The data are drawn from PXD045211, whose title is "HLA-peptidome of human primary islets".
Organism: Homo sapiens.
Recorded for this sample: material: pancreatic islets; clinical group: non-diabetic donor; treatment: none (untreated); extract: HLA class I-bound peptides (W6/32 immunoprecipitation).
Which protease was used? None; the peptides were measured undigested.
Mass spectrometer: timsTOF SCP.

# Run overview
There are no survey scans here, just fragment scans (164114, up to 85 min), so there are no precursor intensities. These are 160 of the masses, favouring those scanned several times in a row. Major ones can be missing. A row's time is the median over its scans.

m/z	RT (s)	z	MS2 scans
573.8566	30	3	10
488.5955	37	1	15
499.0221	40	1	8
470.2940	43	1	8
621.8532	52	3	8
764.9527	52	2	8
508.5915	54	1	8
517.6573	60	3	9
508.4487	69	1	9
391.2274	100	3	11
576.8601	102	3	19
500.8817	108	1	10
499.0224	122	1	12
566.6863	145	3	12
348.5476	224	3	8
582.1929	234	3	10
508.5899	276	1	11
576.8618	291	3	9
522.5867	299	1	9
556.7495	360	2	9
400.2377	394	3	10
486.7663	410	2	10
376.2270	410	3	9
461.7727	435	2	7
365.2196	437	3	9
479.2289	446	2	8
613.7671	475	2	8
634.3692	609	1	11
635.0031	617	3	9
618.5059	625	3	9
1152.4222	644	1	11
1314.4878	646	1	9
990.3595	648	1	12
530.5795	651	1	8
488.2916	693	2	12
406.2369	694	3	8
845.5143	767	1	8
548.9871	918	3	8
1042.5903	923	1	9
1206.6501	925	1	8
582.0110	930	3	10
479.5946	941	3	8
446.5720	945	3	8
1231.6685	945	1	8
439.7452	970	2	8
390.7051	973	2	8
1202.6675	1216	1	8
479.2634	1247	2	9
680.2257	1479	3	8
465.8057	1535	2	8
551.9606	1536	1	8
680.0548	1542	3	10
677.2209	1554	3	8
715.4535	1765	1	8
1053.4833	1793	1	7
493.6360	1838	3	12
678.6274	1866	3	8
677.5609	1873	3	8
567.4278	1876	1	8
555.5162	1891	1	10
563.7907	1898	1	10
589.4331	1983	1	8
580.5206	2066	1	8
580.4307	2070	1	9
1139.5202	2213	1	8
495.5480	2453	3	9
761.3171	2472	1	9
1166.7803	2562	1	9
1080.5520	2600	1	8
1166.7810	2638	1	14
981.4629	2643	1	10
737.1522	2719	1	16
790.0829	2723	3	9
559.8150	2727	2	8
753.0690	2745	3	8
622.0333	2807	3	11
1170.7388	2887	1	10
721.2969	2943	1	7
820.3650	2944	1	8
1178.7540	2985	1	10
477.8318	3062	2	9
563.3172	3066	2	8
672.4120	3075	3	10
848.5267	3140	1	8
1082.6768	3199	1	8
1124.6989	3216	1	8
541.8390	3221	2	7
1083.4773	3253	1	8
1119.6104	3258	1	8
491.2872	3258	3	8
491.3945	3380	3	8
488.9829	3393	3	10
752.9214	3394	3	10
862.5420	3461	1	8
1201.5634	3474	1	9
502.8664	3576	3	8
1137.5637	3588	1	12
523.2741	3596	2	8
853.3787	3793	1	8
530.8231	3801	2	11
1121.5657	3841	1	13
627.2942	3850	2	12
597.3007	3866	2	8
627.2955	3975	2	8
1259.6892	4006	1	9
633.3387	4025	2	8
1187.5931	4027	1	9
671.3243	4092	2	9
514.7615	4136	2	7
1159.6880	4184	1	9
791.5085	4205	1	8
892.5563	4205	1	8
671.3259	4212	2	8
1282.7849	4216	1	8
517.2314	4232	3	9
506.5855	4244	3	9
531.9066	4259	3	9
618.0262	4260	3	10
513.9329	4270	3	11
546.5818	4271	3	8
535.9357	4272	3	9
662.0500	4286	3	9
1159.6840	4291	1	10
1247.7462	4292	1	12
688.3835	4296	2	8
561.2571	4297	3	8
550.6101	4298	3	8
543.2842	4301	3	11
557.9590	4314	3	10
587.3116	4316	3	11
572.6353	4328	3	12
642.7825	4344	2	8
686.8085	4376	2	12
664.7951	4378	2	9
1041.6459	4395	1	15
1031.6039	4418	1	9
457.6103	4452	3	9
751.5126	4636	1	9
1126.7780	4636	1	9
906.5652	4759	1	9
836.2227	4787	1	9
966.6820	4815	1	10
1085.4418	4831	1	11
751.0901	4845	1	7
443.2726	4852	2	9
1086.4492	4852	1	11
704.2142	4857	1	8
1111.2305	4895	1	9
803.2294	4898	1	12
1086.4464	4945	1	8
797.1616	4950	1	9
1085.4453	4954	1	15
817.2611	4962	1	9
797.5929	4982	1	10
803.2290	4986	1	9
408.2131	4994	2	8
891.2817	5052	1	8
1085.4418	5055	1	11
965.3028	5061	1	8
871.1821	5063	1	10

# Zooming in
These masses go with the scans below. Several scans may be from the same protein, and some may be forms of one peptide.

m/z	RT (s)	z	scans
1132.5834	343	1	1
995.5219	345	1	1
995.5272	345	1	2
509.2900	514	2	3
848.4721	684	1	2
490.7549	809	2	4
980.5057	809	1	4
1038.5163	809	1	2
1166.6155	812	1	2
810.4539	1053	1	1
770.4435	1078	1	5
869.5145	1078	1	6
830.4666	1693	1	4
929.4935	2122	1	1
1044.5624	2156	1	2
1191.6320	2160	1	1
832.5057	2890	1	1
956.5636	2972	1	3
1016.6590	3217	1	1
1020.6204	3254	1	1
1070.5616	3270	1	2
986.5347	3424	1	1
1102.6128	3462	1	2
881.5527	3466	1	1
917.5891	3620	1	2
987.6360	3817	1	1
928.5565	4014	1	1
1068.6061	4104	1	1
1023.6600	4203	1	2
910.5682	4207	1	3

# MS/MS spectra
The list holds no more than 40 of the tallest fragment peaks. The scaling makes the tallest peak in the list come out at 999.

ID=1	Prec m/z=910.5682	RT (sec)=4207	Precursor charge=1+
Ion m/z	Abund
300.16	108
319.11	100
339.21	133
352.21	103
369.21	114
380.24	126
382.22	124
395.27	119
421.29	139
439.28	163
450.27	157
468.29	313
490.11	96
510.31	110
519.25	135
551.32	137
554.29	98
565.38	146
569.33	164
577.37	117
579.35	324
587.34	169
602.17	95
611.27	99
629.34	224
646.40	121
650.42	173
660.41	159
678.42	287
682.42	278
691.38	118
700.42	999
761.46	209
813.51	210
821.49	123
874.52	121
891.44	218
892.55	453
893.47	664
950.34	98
Ions assigned: {"y_7": 700.42, "y_8 +L": 813.51, "b_4": 421.29, "b_6 +GT": 579.35, "b_7 +V": 678.42, "y_7-H2O": 682.42, "b_7-H2O": 660.41, "b_8-H2O": 761.46, "a_7": 650.42, "precursor-H2O": 892.55, "int(PLGT)": 369.21, "int(PLGTV)": 468.29, "int(PLGTVT)": 569.33}
Hits:
* PLPLGTVTI - secure, 98%

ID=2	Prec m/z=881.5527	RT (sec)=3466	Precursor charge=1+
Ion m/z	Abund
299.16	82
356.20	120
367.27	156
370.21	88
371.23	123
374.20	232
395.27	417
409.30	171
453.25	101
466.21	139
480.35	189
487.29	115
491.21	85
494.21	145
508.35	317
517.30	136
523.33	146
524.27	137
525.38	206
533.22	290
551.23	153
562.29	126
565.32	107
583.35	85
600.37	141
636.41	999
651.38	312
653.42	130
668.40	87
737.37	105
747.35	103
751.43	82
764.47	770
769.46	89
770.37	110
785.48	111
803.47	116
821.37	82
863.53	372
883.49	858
Ions assigned: {"y_3 +QQV": 374.20, "y_4 +L": 487.29, "y_5 +I": 600.37, "b_4": 395.27, "b_5 +L": 508.35, "b_6 +Q": 636.41, "b_7 +Q": 764.47, "y_3-H2O": 356.20, "y_5-NH3": 583.35, "y_7-NH3": 751.43, "a_4": 367.27, "a_5": 480.35, "precursor-H2O": 863.53, "int(LQQ)": 370.21, "int(PAILQ)": 523.33, "int(PAILQQ)": 651.38}
Hits:
* LPAILQQV - probable, 95%

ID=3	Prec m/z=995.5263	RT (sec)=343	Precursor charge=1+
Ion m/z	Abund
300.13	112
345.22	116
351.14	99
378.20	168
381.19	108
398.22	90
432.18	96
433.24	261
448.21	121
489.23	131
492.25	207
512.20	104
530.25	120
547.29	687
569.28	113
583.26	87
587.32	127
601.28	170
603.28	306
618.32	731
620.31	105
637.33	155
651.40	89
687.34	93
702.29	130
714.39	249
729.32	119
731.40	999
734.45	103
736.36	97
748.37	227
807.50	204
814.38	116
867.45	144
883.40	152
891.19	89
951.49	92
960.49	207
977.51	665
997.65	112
Ions assigned: {"y_4": 433.24, "y_5 +N": 547.29, "y_6 +A": 618.32, "y_7 +L": 731.40, "b_3 +TYL": 378.20, "b_6 +ANG": 620.31, "b_7 +Q": 748.37, "y_5-NH3": 530.25, "y_7-NH3": 714.39, "b_6-NH3": 603.28, "precursor-H2O": 977.51, "int(NGQ)": 300.13}
Hits:
* TYLANGQTK - secure, 99%

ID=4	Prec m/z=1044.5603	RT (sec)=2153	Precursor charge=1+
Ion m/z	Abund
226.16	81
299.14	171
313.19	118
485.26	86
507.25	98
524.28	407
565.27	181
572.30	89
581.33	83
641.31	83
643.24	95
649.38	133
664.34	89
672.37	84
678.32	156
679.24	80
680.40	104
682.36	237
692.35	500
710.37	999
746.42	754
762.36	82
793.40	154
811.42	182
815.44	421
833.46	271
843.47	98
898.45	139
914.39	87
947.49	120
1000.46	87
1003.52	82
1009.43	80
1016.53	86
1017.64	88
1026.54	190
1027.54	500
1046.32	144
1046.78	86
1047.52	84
Ions assigned: {"y_5": 649.38, "y_6 +P": 746.42, "y_7 +S": 833.46, "y_8 +N": 947.49, "b_3 +PNS": 299.14, "b_5 +PK": 524.28, "b_6 +W": 710.37, "b_7 +T": 811.42, "b_8 +S": 898.45, "y_7-H2O": 815.44, "b_5-NH3": 507.25, "b_6-H2O": 692.35, "b_7-H2O": 793.40, "a_6": 682.36, "precursor-H2O": 1026.54, "precursor-NH3": 1027.54, "int(PK)": 226.16, "int(SPK)": 313.19}
Hits:
* PNSPKWTSK - secure, 99%

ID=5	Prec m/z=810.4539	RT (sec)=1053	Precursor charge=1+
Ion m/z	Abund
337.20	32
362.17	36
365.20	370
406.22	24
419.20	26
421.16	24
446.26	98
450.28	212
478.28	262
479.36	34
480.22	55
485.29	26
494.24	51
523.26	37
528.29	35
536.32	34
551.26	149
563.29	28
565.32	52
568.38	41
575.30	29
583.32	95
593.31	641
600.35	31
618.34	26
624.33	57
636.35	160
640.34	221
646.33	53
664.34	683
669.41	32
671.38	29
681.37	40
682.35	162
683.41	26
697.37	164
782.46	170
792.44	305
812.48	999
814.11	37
Ions assigned: {"y_4": 446.26, "y_5 +H": 583.32, "y_6 +G": 640.34, "y_7 +G": 697.37, "b_4": 365.20, "b_5 +L": 478.28, "b_6 +D": 593.31, "b_7 +A": 664.34, "y_5-H2O": 565.32, "b_6-H2O": 575.30, "b_7-H2O": 646.33, "a_4": 337.20, "a_5": 450.28, "a_7": 636.35, "precursor-H2O": 792.44}
Hits:
* LGGHLDAK - secure, 99%

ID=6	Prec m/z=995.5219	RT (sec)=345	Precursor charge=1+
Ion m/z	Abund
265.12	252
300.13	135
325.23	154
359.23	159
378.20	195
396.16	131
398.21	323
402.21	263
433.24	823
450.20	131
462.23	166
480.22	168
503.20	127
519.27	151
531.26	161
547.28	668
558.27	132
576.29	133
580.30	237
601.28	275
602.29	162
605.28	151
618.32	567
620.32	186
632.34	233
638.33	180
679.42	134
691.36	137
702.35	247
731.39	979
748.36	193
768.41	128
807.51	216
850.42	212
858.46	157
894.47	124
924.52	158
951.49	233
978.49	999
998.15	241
Same precursor as scan 3 and at about the same time. Recurring here: scan 3's b_3, b_7, y_4, y_5, y_6 and y_7.
Ions assigned: {"y_4": 433.24, "y_5 +N": 547.28, "y_6 +A": 618.32, "y_7 +L": 731.39, "y_8 +Y": 894.47, "b_2 +TY": 265.12, "b_3 +L": 378.20, "b_7": 748.36, "y_6-NH3": 601.28, "b_6-H2O": 602.29, "precursor-NH3": 978.49, "int(NGQ)": 300.13, "int(YLAN)": 462.23}
Hits:
* TYLANGQTK - secure, 99%

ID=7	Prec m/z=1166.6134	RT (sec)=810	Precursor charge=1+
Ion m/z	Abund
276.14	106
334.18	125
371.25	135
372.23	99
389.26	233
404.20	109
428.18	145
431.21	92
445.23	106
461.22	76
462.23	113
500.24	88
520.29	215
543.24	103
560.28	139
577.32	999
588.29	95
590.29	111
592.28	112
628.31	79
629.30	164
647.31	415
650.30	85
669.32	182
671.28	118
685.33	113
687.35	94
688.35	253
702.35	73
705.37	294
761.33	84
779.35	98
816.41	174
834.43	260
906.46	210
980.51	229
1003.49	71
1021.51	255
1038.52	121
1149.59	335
Ions assigned: {"y_3 +KNK": 389.26, "y_4 +M": 520.29, "y_5 +G": 577.32, "y_6 +Q": 705.37, "y_8 +FQ": 980.51, "b_3 +SVF": 334.18, "b_4 +Q": 462.23, "b_5 +Q": 590.29, "b_6 +G": 647.31, "b_8 +MK": 906.46, "y_3-H2O": 371.25, "y_5-NH3": 560.28, "y_6-NH3": 688.35, "y_7-NH3": 816.41, "b_6-H2O": 629.30, "b_7-NH3": 761.33, "b_9-NH3": 1003.49, "precursor-NH3": 1149.59, "int(FQ)": 276.14, "int(FQQ)": 404.20, "int(GMKN)": 431.21, "int(QGMK)": 445.23}
Hits:
* SVFQQGMKNK - secure, 99%

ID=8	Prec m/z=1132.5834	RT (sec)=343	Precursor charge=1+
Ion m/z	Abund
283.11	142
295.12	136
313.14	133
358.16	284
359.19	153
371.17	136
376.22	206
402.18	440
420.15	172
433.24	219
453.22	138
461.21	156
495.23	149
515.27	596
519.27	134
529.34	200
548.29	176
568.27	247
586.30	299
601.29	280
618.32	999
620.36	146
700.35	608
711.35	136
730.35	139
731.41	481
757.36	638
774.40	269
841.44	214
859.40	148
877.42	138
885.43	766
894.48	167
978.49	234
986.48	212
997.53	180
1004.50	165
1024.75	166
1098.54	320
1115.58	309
Compared with scan 3, this peptide measures about 137.06 Da heavier. The peaks in common include scan 3's y_4, y_6 and y_7. Moved by the same mass: scan 3's b_3 to 515.27 (b_4 here), b_6 to 757.36 (b_7 here), b_7 to 885.43 (b_8 here).
Ions assigned: {"y_3 +QTK": 376.22, "y_4 +G": 433.24, "y_6 +AN": 618.32, "y_7 +L": 731.41, "y_8 +Y": 894.48, "b_3 +HTY": 402.18, "b_4 +L": 515.27, "b_5 +A": 586.30, "b_6 +N": 700.35, "b_7 +G": 757.36, "b_8 +Q": 885.43, "b_9 +T": 986.48, "y_6-NH3": 601.29, "y_9-NH3": 978.49, "int(ANGQ)": 371.17}
Hits:
* HTYLANGQTK - secure, 99%

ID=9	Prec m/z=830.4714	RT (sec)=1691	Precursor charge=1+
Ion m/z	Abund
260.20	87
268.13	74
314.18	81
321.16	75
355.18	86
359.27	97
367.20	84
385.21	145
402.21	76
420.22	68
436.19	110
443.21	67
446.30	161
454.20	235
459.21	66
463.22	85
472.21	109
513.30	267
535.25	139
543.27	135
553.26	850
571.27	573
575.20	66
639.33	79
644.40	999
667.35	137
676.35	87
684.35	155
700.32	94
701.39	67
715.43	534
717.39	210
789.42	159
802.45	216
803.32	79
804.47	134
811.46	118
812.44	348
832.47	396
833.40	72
Ions assigned: {"y_2 +KI": 260.20, "y_3 +V": 359.27, "y_4 +S": 446.30, "y_6 +PT": 644.40, "y_7 +A": 715.43, "b_5": 472.21, "b_6 +V": 571.27, "b_5-H2O": 454.20, "b_6-H2O": 553.26, "a_6": 543.27, "precursor-H2O": 812.44, "int(PTSV)": 385.21, "int(PTSVK)": 513.30}
Hits:
* DAPTSVKI - secure, 99%

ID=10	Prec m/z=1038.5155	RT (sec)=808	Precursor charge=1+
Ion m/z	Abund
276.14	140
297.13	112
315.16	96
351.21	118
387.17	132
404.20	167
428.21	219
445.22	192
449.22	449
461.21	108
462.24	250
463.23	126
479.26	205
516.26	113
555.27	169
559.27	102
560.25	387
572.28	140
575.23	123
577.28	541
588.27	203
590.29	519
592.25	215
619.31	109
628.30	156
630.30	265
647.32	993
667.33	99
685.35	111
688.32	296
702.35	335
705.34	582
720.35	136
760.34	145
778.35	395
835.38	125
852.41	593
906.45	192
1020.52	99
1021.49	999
Against scan 7, the neutral mass is about 128.10 Da lighter. The peaks in common include that scan's b_4, b_5, b_6 and b_8. Moved by the same mass: scan 7's y_5 to 449.22 (y_4 here), y_6 to 577.28 (y_5 here), y_8 to 852.41 (y_7 here).
Ions assigned: {"y_4": 449.22, "y_5 +Q": 577.28, "y_6 +Q": 705.34, "y_7 +F": 852.41, "b_4": 462.24, "b_5 +Q": 590.29, "b_6 +G": 647.32, "b_7 +M": 778.35, "b_8 +K": 906.45, "y_5-NH3": 560.25, "y_7-NH3": 835.38, "b_5-H2O": 572.28, "b_6-NH3": 630.30, "b_7-H2O": 760.34, "a_6": 619.31, "precursor-NH3": 1021.49, "int(FQ)": 276.14, "int(FQQ)": 404.20, "int(QGMK)": 445.22, "int(FQQG)": 461.21}
Hits:
* SVFQQGMKN - secure, 99%

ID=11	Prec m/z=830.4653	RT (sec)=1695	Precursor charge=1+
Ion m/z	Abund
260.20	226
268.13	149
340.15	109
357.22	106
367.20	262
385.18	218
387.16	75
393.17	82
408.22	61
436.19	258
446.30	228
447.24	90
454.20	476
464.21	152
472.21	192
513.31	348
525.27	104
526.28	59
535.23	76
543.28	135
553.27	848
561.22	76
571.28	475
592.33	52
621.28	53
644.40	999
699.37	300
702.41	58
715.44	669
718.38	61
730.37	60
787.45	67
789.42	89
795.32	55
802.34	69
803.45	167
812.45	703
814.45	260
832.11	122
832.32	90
Same precursor as scan 9 and at about the same time. The peaks in common include scan 9's b_5, b_6, y_2, y_4, y_6 and y_7.
Ions assigned: {"y_2 +KI": 260.20, "y_4 +SV": 446.30, "y_6 +PT": 644.40, "y_7 +A": 715.44, "b_4": 385.18, "b_5 +S": 472.21, "b_6 +V": 571.28, "b_7 +K": 699.37, "b_5-H2O": 454.20, "b_6-H2O": 553.27, "a_6": 543.28, "precursor-H2O": 812.45, "int(PTSVK)": 513.31}
Hits:
* DAPTSVKI - secure, 99%

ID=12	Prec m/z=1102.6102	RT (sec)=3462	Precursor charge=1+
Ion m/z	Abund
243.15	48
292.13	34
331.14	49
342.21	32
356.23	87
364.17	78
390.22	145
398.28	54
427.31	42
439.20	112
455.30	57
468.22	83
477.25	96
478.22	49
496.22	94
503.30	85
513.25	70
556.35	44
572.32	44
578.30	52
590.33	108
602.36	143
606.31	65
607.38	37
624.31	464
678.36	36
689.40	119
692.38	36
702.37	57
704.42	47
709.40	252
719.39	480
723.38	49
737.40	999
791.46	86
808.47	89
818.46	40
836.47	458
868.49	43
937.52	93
Ions assigned: {"y_5": 607.38, "y_8 +FGG": 868.49, "b_4": 439.20, "b_5 +G": 496.22, "b_6 +K": 624.31, "b_7 +L": 737.40, "b_8 +V": 836.47, "b_9 +T": 937.52, "b_6-H2O": 606.31, "b_7-H2O": 719.39, "b_8-H2O": 818.46, "a_5": 468.22, "a_7": 709.40, "a_8": 808.47, "int(GGK)": 243.15, "int(SFG)": 292.13, "int(GGKL)": 356.23, "int(FGGK)": 390.22, "int(GKLV)": 398.28}
Hits:
* FSFGGKLVTF - secure, 99%

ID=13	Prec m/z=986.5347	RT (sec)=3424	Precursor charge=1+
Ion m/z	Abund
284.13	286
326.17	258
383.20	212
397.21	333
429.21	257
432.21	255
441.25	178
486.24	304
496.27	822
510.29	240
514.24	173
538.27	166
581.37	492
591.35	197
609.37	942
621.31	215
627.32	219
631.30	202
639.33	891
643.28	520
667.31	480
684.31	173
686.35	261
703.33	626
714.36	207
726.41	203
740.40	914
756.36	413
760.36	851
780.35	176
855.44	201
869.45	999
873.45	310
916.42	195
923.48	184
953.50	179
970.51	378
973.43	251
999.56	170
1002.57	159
Ions assigned: {"y_6": 703.33, "y_7 +G": 760.36, "y_8 +L": 873.45, "b_5": 510.29, "b_6 +V": 609.37, "b_7 +M": 740.40, "b_8 +E": 869.45, "y_8-H2O": 855.44, "b_6-H2O": 591.35, "a_6": 581.37, "int(GPE)": 284.13, "int(PEV)": 326.17, "int(GPEV)": 383.20, "int(LGPE)": 397.21}
Hits:
* ILGPEVMEV - secure, 99%

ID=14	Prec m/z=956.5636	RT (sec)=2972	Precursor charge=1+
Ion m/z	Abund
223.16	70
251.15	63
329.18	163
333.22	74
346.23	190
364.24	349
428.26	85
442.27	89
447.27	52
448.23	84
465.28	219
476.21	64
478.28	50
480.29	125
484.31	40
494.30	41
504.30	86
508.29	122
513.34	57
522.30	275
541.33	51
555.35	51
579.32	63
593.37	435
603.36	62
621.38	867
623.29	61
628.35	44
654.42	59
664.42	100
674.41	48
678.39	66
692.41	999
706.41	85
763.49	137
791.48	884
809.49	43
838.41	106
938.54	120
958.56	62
Ions assigned: {"y_7": 706.41, "b_2 +HI": 251.15, "b_3 +I": 364.24, "b_4 +T": 465.28, "b_5 +G": 522.30, "b_6 +V": 621.38, "b_7 +A": 692.41, "b_8 +V": 791.48, "b_4-H2O": 447.27, "b_5-H2O": 504.30, "b_6-H2O": 603.36, "b_7-H2O": 674.41, "a_2": 223.16, "a_5": 494.30, "a_6": 593.37, "a_7": 664.42, "a_8": 763.49, "precursor-H2O": 938.54, "int(TGVA)": 329.18}
Hits:
* HIITGVAVF - secure, 99%

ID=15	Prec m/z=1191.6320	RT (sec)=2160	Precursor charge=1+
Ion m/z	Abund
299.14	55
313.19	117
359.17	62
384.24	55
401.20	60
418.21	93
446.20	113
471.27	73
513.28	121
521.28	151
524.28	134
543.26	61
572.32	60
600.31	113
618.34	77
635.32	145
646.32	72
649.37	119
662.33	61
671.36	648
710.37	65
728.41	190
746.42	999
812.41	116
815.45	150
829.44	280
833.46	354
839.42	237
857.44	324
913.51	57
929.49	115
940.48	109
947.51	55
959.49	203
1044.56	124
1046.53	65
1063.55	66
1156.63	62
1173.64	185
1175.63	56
Relative to scan 4, the neutral mass is about 147.07 Da heavier. The peaks in common include that scan's y_5, y_6, y_7 and y_8. Shifted by that mass: that scan's b_3 to 446.20 (b_4 here), b_5 to 671.36 (b_6 here), b_6 to 857.44 (b_7 here).
Ions assigned: {"y_4": 521.28, "y_5 +K": 649.37, "y_6 +P": 746.42, "y_7 +S": 833.46, "y_8 +N": 947.51, "y_9 +P": 1044.56, "b_3 +FPN": 359.17, "b_4 +S": 446.20, "b_5 +P": 543.26, "b_6 +K": 671.36, "b_7 +W": 857.44, "y_6-H2O": 728.41, "y_7-H2O": 815.45, "y_8-H2O": 929.49, "b_7-H2O": 839.42, "b_8-H2O": 940.48, "a_4": 418.21, "a_7": 829.44, "precursor-H2O": 1173.64, "int(PNS)": 299.14, "int(SPK)": 313.19, "int(PKWT)": 513.28, "int(PKWTS)": 600.31, "int(PNSPKW)": 710.37}
Hits:
* FPNSPKWTSK - secure, 99%

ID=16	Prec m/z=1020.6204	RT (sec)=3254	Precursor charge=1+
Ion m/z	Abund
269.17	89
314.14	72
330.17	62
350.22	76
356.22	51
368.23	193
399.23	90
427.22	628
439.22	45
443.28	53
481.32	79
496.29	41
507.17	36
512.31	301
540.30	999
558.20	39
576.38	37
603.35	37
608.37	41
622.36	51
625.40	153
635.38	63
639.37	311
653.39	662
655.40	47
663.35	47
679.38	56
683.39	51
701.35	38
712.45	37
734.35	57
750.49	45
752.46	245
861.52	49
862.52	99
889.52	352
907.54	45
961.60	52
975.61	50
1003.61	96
Ions assigned: {"y_2 +HI": 269.17, "y_3 +V": 368.23, "y_4 +I": 481.32, "y_8": 907.54, "b_4": 427.22, "b_5 +L": 540.30, "b_6 +I": 653.39, "b_7 +V": 752.46, "b_8 +H": 889.52, "y_3-H2O": 350.22, "b_6-H2O": 635.38, "a_4": 399.23, "a_5": 512.31, "a_6": 625.40, "a_8": 861.52, "precursor-NH3": 1003.61, "int(PSE)": 314.14, "int(SEL)": 330.17, "int(ELI)": 356.22, "int(PSELIV)": 639.37}
Hits:
* LPSELIVHI - secure, 99%

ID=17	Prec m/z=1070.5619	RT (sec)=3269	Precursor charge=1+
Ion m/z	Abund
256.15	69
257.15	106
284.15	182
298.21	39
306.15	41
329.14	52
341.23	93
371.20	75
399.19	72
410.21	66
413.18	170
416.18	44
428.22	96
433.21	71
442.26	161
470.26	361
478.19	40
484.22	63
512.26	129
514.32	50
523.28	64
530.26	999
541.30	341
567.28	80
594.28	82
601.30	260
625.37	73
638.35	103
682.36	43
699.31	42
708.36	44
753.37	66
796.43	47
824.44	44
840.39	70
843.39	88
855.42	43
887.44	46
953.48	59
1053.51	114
Ions assigned: {"y_3 +WEV": 433.21, "y_4 +P": 530.26, "y_5 +A": 601.30, "b_3 +VLQ": 341.23, "b_4 +E": 470.26, "b_5 +A": 541.30, "b_6 +P": 638.35, "b_7 +W": 824.44, "b_8 +E": 953.48, "y_4-H2O": 512.26, "y_7-H2O": 840.39, "b_5-H2O": 523.28, "a_4": 442.26, "a_7": 796.43, "precursor-NH3": 1053.51, "int(QEA)": 329.14, "int(PWE)": 413.18, "int(EAPW)": 484.22}
Hits:
* VLQEAPWEV - secure, 99%

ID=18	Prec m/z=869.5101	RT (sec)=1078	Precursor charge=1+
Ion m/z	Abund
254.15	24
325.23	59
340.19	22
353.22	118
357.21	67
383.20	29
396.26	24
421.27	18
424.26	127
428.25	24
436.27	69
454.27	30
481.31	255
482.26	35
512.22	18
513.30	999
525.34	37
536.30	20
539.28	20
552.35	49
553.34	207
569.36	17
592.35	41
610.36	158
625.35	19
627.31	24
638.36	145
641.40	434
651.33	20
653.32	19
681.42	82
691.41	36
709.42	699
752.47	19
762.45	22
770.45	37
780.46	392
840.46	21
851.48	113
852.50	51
Ions assigned: {"y_6": 513.30, "y_7 +K": 641.40, "y_8 +E": 770.45, "b_3 +VEK": 357.21, "b_4 +P": 454.27, "b_5 +V": 553.34, "b_6 +G": 610.36, "b_7 +V": 709.42, "b_8 +A": 780.46, "b_5-NH3": 536.30, "b_6-H2O": 592.35, "b_7-H2O": 691.41, "b_8-H2O": 762.45, "a_5": 525.34, "a_8": 752.47, "int(PVG)": 254.15, "int(KPV)": 325.23, "int(PVGV)": 353.22, "int(PVGVA)": 424.26}
Hits:
* VEKPVGVAA - secure, 99%

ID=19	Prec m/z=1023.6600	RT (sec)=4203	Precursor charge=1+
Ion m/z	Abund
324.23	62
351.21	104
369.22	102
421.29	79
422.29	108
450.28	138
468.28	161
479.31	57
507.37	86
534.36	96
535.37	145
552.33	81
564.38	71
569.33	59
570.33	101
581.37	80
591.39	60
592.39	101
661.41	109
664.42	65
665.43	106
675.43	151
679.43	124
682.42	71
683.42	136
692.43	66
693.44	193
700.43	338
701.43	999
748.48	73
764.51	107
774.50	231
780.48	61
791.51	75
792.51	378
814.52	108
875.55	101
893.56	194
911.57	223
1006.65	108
Against scan 1, this peptide measures about 113.09 Da heavier. Shared peaks include that scan's y_7. Shifted by that mass: scan 1's b_6 to 692.43 (b_7 here), b_7 to 791.51 (b_8 here).
Ions assigned: {"y_7": 700.43, "b_3 +IPL": 324.23, "b_4 +P": 421.29, "b_5 +L": 534.36, "b_6 +G": 591.39, "b_7 +T": 692.43, "b_8 +V": 791.51, "y_7-H2O": 682.42}
Hits:
* IPLPLGTVTI - secure, 99%

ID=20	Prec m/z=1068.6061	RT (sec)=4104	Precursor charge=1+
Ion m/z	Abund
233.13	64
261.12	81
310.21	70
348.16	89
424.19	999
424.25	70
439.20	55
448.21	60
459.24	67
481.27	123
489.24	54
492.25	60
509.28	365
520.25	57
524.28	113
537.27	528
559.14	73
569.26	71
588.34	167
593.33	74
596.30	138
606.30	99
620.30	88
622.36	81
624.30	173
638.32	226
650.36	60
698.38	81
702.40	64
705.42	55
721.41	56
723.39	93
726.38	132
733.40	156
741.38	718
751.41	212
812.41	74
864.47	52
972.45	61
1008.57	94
Ions assigned: {"y_4": 481.27, "y_6 +PY": 741.38, "b_5": 588.34, "b_6 +Y": 751.41, "b_6-H2O": 733.40, "int(PYY)": 424.19, "int(IPYY)": 537.27, "int(PYYIS)": 624.30}
Hits:
* TLIPYYISV - probable, 95%

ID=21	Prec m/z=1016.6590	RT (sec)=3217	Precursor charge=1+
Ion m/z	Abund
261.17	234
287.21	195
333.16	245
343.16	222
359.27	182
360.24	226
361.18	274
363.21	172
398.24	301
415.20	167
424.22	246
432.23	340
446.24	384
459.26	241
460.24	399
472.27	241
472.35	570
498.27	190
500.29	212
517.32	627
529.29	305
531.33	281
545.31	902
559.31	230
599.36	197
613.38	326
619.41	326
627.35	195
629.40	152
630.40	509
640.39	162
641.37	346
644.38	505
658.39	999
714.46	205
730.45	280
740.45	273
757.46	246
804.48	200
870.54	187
Ions assigned: {"y_3 +VLK": 359.27, "y_4 +L": 472.35, "y_5 +F": 619.41, "y_7 +GQ": 804.48, "b_4": 398.24, "b_5 +F": 545.31, "b_6 +L": 658.39, "b_7 +V": 757.46, "b_8 +L": 870.54, "y_6-NH3": 730.45, "b_6-H2O": 640.39, "b_6-NH3": 641.37, "b_7-NH3": 740.45, "a_5": 517.32, "a_6": 630.40, "int(GQF)": 333.16, "int(LGQF)": 446.24}
Hits:
* VLGQFLVLK - secure, 99%

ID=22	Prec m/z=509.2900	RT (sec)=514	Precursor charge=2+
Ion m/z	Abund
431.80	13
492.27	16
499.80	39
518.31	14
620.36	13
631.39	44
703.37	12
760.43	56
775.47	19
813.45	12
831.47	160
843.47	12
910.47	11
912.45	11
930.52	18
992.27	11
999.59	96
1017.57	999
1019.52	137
Ions assigned: {"y_4": 518.31, "y_5 +L": 631.39, "y_6 +E": 760.43, "y_7 +A": 831.47, "precursor": 1017.57}
Hits:
* SVAELRSQK - secure, 99%

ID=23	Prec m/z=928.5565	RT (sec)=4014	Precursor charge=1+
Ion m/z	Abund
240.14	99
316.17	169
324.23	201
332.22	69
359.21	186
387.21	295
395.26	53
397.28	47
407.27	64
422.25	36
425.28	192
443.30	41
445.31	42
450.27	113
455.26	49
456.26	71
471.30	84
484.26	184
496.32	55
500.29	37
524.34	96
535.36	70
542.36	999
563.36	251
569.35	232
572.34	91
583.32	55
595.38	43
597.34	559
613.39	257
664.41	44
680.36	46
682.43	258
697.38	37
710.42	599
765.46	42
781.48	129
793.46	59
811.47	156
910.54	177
Ions assigned: {"y_3 +LTV": 332.22, "y_4 +L": 445.31, "y_5 +P": 542.36, "y_6 +A": 613.39, "y_8 +PA": 781.48, "b_3 +FPA": 316.17, "b_4 +A": 387.21, "b_5 +P": 484.26, "b_6 +L": 597.34, "b_7 +L": 710.42, "b_8 +T": 811.47, "y_5-H2O": 524.34, "y_6-H2O": 595.38, "b_8-H2O": 793.46, "a_4": 359.21, "a_5": 456.26, "a_6": 569.35, "a_7": 682.43, "precursor-H2O": 910.54, "int(PAA)": 240.14, "int(PLL)": 324.23, "int(APLL)": 395.26, "int(PLLT)": 425.28, "int(PAAPL)": 450.27, "int(PAAPLL)": 563.36}
Hits:
* FPAAPLLTV - secure, 99%

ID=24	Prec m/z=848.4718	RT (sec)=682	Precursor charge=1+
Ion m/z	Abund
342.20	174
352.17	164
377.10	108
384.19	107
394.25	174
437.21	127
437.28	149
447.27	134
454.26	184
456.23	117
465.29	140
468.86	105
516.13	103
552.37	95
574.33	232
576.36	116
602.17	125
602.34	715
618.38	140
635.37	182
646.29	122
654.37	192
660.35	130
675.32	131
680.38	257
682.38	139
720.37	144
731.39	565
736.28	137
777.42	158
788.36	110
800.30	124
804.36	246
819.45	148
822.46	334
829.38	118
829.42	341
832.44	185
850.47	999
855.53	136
Ions assigned: {"y_3 +HEV": 384.19, "y_6 +PKA": 680.38, "y_7 +P": 777.42, "b_4": 394.25, "b_5 +A": 465.29, "b_6 +H": 602.34, "b_7 +E": 731.39, "y_4-H2O": 437.21, "int(PPKAHE)": 660.35}
Hits:
* APPKAHEV - secure, 99%

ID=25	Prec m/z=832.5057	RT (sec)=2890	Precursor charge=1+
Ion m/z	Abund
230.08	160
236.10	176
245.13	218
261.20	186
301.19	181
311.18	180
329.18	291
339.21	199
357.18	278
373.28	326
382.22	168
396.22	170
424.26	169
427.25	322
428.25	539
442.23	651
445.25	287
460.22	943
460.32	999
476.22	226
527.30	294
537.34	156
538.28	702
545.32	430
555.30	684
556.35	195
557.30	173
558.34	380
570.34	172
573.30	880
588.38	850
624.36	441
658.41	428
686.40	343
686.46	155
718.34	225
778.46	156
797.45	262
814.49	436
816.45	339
Ions assigned: {"y_3 +LLK": 373.28, "y_4 +S": 460.32, "y_5 +Q": 588.38, "b_2 +ML": 245.13, "b_4 +QS": 460.22, "b_5 +L": 573.30, "b_6 +L": 686.40, "b_5-H2O": 555.30, "a_5": 545.32, "a_6": 658.41, "precursor-H2O": 814.49, "int(LQS-H2O)": 311.18, "int(LQS)": 329.18}
Hits:
* MLQSLLK - favoured, 80%
* MLAGSLLK - outside chance, 10%

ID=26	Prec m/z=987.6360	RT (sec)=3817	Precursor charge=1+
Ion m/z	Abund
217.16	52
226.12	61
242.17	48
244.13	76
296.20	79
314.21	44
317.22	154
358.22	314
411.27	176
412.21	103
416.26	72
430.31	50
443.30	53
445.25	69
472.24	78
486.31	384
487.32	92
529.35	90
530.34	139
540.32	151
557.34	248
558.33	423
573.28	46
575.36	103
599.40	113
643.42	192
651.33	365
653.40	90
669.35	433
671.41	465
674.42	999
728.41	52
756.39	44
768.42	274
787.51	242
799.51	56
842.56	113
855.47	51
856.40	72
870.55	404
Ions assigned: {"y_3 +KAV": 317.22, "y_4 +L": 430.31, "y_6 +PF": 674.42, "y_7 +L": 787.51, "b_3 +SLL": 314.21, "b_4 +P": 411.27, "b_5 +F": 558.33, "b_6 +L": 671.41, "b_7 +K": 799.51, "b_8 +A": 870.55, "b_5-H2O": 540.32, "b_6-H2O": 653.40, "a_5": 530.34, "a_6": 643.42, "a_8": 842.56, "int(LPF)": 358.22, "int(PFLK)": 486.31, "int(PFLKA)": 557.34, "int(PFLK)+i": 487.32}
Hits:
* SLLPFLKAV - secure, 99%

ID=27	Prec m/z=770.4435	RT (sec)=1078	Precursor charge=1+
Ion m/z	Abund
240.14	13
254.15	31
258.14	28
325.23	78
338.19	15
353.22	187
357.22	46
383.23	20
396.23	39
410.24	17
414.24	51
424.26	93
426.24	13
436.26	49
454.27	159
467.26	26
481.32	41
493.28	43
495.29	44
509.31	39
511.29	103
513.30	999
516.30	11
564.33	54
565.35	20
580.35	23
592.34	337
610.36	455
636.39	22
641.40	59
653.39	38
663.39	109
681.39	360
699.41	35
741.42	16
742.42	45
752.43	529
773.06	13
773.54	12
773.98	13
Against scan 18, the neutral mass is about 99.07 Da lighter. Shared peaks include scan 18's y_6 and y_7. Shifted by that mass: scan 18's b_3 to 258.14 (b_2 here), b_5 to 454.27 (b_4 here), b_6 to 511.29 (b_5 here), b_7 to 610.36 (b_6 here), b_8 to 681.39 (b_7 here).
Ions assigned: {"y_6": 513.30, "y_7 +K": 641.40, "b_2 +EK": 258.14, "b_4 +PV": 454.27, "b_5 +G": 511.29, "b_6 +V": 610.36, "b_7 +A": 681.39, "b_5-H2O": 493.28, "b_6-H2O": 592.34, "b_7-H2O": 663.39, "a_7": 653.39, "precursor-H2O": 752.43, "int(PVG)": 254.15, "int(KPV)": 325.23, "int(PVGV)": 353.22, "int(PVGVA)": 424.26}
Hits:
* EKPVGVAA - secure, 99%

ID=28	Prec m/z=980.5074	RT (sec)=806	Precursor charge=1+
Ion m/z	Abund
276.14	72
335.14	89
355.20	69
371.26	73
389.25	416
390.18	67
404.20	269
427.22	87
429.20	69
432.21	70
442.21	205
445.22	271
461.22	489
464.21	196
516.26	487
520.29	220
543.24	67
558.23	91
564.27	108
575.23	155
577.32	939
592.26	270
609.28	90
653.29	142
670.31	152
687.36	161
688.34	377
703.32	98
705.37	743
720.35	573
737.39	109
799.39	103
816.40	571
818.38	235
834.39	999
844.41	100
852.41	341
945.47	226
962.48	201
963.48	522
Relative to scan 7, the neutral mass is about 186.11 Da lighter. Shared peaks include that scan's y_3, y_4, y_5 and y_6. Moved by the same mass: that scan's b_5 to 404.20 (b_3 here), b_6 to 461.22 (b_4 here), b_8 to 720.35 (b_6 here).
Ions assigned: {"y_3 +KNK": 389.25, "y_4 +M": 520.29, "y_5 +G": 577.32, "y_6 +Q": 705.37, "b_2 +FQ": 276.14, "b_3 +Q": 404.20, "b_4 +G": 461.22, "b_5 +M": 592.26, "b_6 +K": 720.35, "b_7 +N": 834.39, "y_6-NH3": 688.34, "b_5-NH3": 575.23, "b_6-NH3": 703.32, "b_7-H2O": 816.40, "a_5": 564.27, "precursor-H2O": 962.48, "precursor-NH3": 963.48, "int(QGMK)": 445.22}
Hits:
* FQQGMKNK - secure, 99%

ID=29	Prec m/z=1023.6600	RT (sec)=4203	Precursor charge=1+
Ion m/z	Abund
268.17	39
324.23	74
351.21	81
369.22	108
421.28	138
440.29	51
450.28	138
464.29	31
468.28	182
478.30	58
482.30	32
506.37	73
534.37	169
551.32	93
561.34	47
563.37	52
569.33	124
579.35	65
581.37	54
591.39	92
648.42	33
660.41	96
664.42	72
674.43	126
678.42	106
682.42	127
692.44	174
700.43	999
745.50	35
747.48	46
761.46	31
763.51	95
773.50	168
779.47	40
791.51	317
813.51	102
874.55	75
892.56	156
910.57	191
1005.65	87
Same precursor as scan 19 and at about the same time. The peaks in common include that scan's b_3, b_4, b_5, b_6, b_7, b_8 and y_7.
Ions assigned: {"y_7": 700.43, "y_8 +L": 813.51, "y_9 +P": 910.57, "b_3 +IPL": 324.23, "b_4 +P": 421.28, "b_5 +L": 534.37, "b_6 +G": 591.39, "b_7 +T": 692.44, "b_8 +V": 791.51, "b_9 +T": 892.56, "y_7-H2O": 682.42, "b_7-H2O": 674.43, "b_8-H2O": 773.50, "b_9-H2O": 874.55, "a_5": 506.37, "a_8": 763.51, "precursor-H2O": 1005.65, "int(PLG)": 268.17, "int(PLGT)": 369.22, "int(PLGTV)": 468.28, "int(PLPLG)": 478.30, "int(PLGTVT)": 569.33, "int(PLPLGT)": 579.35}
Hits:
* IPLPLGTVTI - secure, 99%

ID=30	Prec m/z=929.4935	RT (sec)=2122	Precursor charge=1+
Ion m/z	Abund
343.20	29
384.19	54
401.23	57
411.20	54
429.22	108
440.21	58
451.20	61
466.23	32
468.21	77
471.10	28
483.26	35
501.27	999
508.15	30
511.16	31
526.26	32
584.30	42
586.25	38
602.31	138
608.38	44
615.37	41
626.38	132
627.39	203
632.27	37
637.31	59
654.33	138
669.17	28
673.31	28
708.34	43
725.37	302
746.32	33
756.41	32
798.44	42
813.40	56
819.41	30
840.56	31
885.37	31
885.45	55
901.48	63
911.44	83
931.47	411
Ions assigned: {"y_5": 501.27, "y_6 +T": 602.31, "y_8 +PV": 798.44, "b_4": 429.22, "b_6 +PQ": 654.33, "b_7 +A": 725.37, "y_5-H2O": 483.26, "y_6-H2O": 584.30, "b_4-H2O": 411.20, "b_6-NH3": 637.31, "b_7-NH3": 708.34, "a_4": 401.23, "int(PQAS)": 384.19}
Hits:
* MPVTPQASV - secure, 99%

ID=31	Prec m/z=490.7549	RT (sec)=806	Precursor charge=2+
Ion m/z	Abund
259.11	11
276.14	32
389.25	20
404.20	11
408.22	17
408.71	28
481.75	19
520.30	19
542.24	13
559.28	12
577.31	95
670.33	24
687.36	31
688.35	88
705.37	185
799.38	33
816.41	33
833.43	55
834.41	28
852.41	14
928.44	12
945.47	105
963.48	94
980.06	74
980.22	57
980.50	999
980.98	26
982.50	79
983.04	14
Same neutral mass as scan 28, at another charge and at about the same time. Shared peaks include scan 28's b_2, b_3, b_7, y_3, y_4, y_5 and y_6.
Ions assigned: {"y_3 +KNK": 389.25, "y_4 +M": 520.30, "y_5 +G": 577.31, "y_6 +Q": 705.37, "y_7 +Q": 833.43, "b_2 +FQ": 276.14, "b_3 +Q": 404.20, "b_7": 834.41, "y_6-NH3": 688.35, "b_2-NH3": 259.11, "b_7-H2O": 816.41, "b_7-H2O^2": 408.71, "precursor-H2O^2": 481.75, "precursor": 980.50}
Hits:
* FQQGMKNK - secure, 99%

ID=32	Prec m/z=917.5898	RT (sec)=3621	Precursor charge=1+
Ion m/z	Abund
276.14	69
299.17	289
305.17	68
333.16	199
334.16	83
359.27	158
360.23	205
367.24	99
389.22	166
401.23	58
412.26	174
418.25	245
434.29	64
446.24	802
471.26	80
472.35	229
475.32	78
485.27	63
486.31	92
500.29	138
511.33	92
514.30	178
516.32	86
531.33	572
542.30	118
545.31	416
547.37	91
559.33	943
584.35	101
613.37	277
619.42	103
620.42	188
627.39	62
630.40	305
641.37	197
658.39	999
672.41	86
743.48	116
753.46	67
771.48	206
Compared with scan 21, this peptide measures about 99.07 Da lighter. Shared peaks include scan 21's y_3, y_4 and y_5. Shifted by that mass: that scan's b_4 to 299.17 (b_3 here), b_5 to 446.24 (b_4 here), b_6 to 559.33 (b_5 here), b_7 to 658.39 (b_6 here), b_8 to 771.48 (b_7 here).
Ions assigned: {"y_3 +VLK": 359.27, "y_4 +L": 472.35, "y_5 +F": 619.42, "b_3 +LGQ": 299.17, "b_4 +F": 446.24, "b_5 +L": 559.33, "b_6 +V": 658.39, "b_7 +L": 771.48, "b_5-NH3": 542.30, "b_6-NH3": 641.37, "b_7-H2O": 753.46, "a_4": 418.25, "a_5": 531.33, "a_6": 630.40, "a_7": 743.48, "int(QF)": 276.14, "int(GQF)": 333.16, "int(FLV)": 360.23, "int(QFL)": 389.22, "int(GQF)+i": 334.16}
Hits:
* LGQFLVLK - secure, 99%

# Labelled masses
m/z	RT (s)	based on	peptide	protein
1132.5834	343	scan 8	HTYLANGQTK	TXNIP
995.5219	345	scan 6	TYLANGQTK	TXNIP
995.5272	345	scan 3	TYLANGQTK	TXNIP
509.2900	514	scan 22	SVAELRSQK	GSE1
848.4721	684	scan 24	APPKAHEV	ADH1C (or a close relative)
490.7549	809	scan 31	FQQGMKNK	ATP1A1 (or a close relative)
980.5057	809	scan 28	FQQGMKNK	ATP1A1 (or a close relative)
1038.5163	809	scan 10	SVFQQGMKN	ATP1A1 (or a close relative)
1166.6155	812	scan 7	SVFQQGMKNK	ATP1A1 (or a close relative)
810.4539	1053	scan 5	LGGHLDAK	HP (or a close relative)
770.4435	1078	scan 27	EKPVGVAA	GSE1
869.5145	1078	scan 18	VEKPVGVAA	GSE1
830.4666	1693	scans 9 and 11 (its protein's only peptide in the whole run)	DAPTSVKI	EBAG9 (rests on one peptide)
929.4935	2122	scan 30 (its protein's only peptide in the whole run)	MPVTPQASV	PRKD3 (rests on one peptide)
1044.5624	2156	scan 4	PNSPKWTSK	MMP7
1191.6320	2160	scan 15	FPNSPKWTSK	MMP7
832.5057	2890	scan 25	MLQSLLK (uncertain)	-
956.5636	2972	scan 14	HIITGVAVF	ATP1A1
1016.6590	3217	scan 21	VLGQFLVLK	BANF1
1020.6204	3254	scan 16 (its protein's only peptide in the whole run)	LPSELIVHI	FBXO33 (rests on one peptide)
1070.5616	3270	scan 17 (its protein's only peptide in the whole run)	VLQEAPWEV	EPS8L2 (rests on one peptide)
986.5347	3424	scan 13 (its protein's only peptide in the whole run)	ILGPEVMEV	MORN1 (rests on one peptide)
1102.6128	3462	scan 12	FSFGGKLVTF	SEC31A
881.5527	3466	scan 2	LPAILQQV	TMEM259
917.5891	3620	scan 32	LGQFLVLK	BANF1
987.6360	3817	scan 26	SLLPFLKAV	SF3B1
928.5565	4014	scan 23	FPAAPLLTV	TMEM259
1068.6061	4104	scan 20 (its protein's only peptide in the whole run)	TLIPYYISV	MMRN1 (rests on one peptide)
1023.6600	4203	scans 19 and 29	IPLPLGTVTI	ATP1A1 (or a close relative)
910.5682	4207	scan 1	PLPLGTVTI	ATP1A1 (or a close relative)

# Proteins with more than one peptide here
- Scans 1, 7, 10, 14, 19, 28, 29 and 31: 6 peptides of Sodium/potassium-transporting ATPase subunit alpha-1 (ATP1A1, P05023). These scans cover residues 293-301, 798-807 and 943-952 of its 1023 residues. 5 of the peptides could also come from a close relative.
- Scans 2 and 23: 2 peptides of Membralin (TMEM259, Q4ZIN3). These scans cover residues 348-356 and 451-458 of its 620 residues.
- Scans 3, 6 and 8: 2 peptides of Thioredoxin-interacting protein (TXNIP, Q9H3M7). These scans cover residues 219-228 of its 391 residues.
- Scans 4 and 15: 2 peptides of Matrilysin (MMP7, P09237). These scans cover residues 98-107 of its 267 residues.
- Scans 18, 22 and 27: 3 peptides of Genetic suppressor element 1 (GSE1, Q14687). These scans cover residues 930-938 and 1171-1179 of its 1217 residues.
- Scans 21 and 32: 2 peptides of Barrier-to-autointegration factor (BANF1, O75531). These scans cover residues 45-53 of its 89 residues.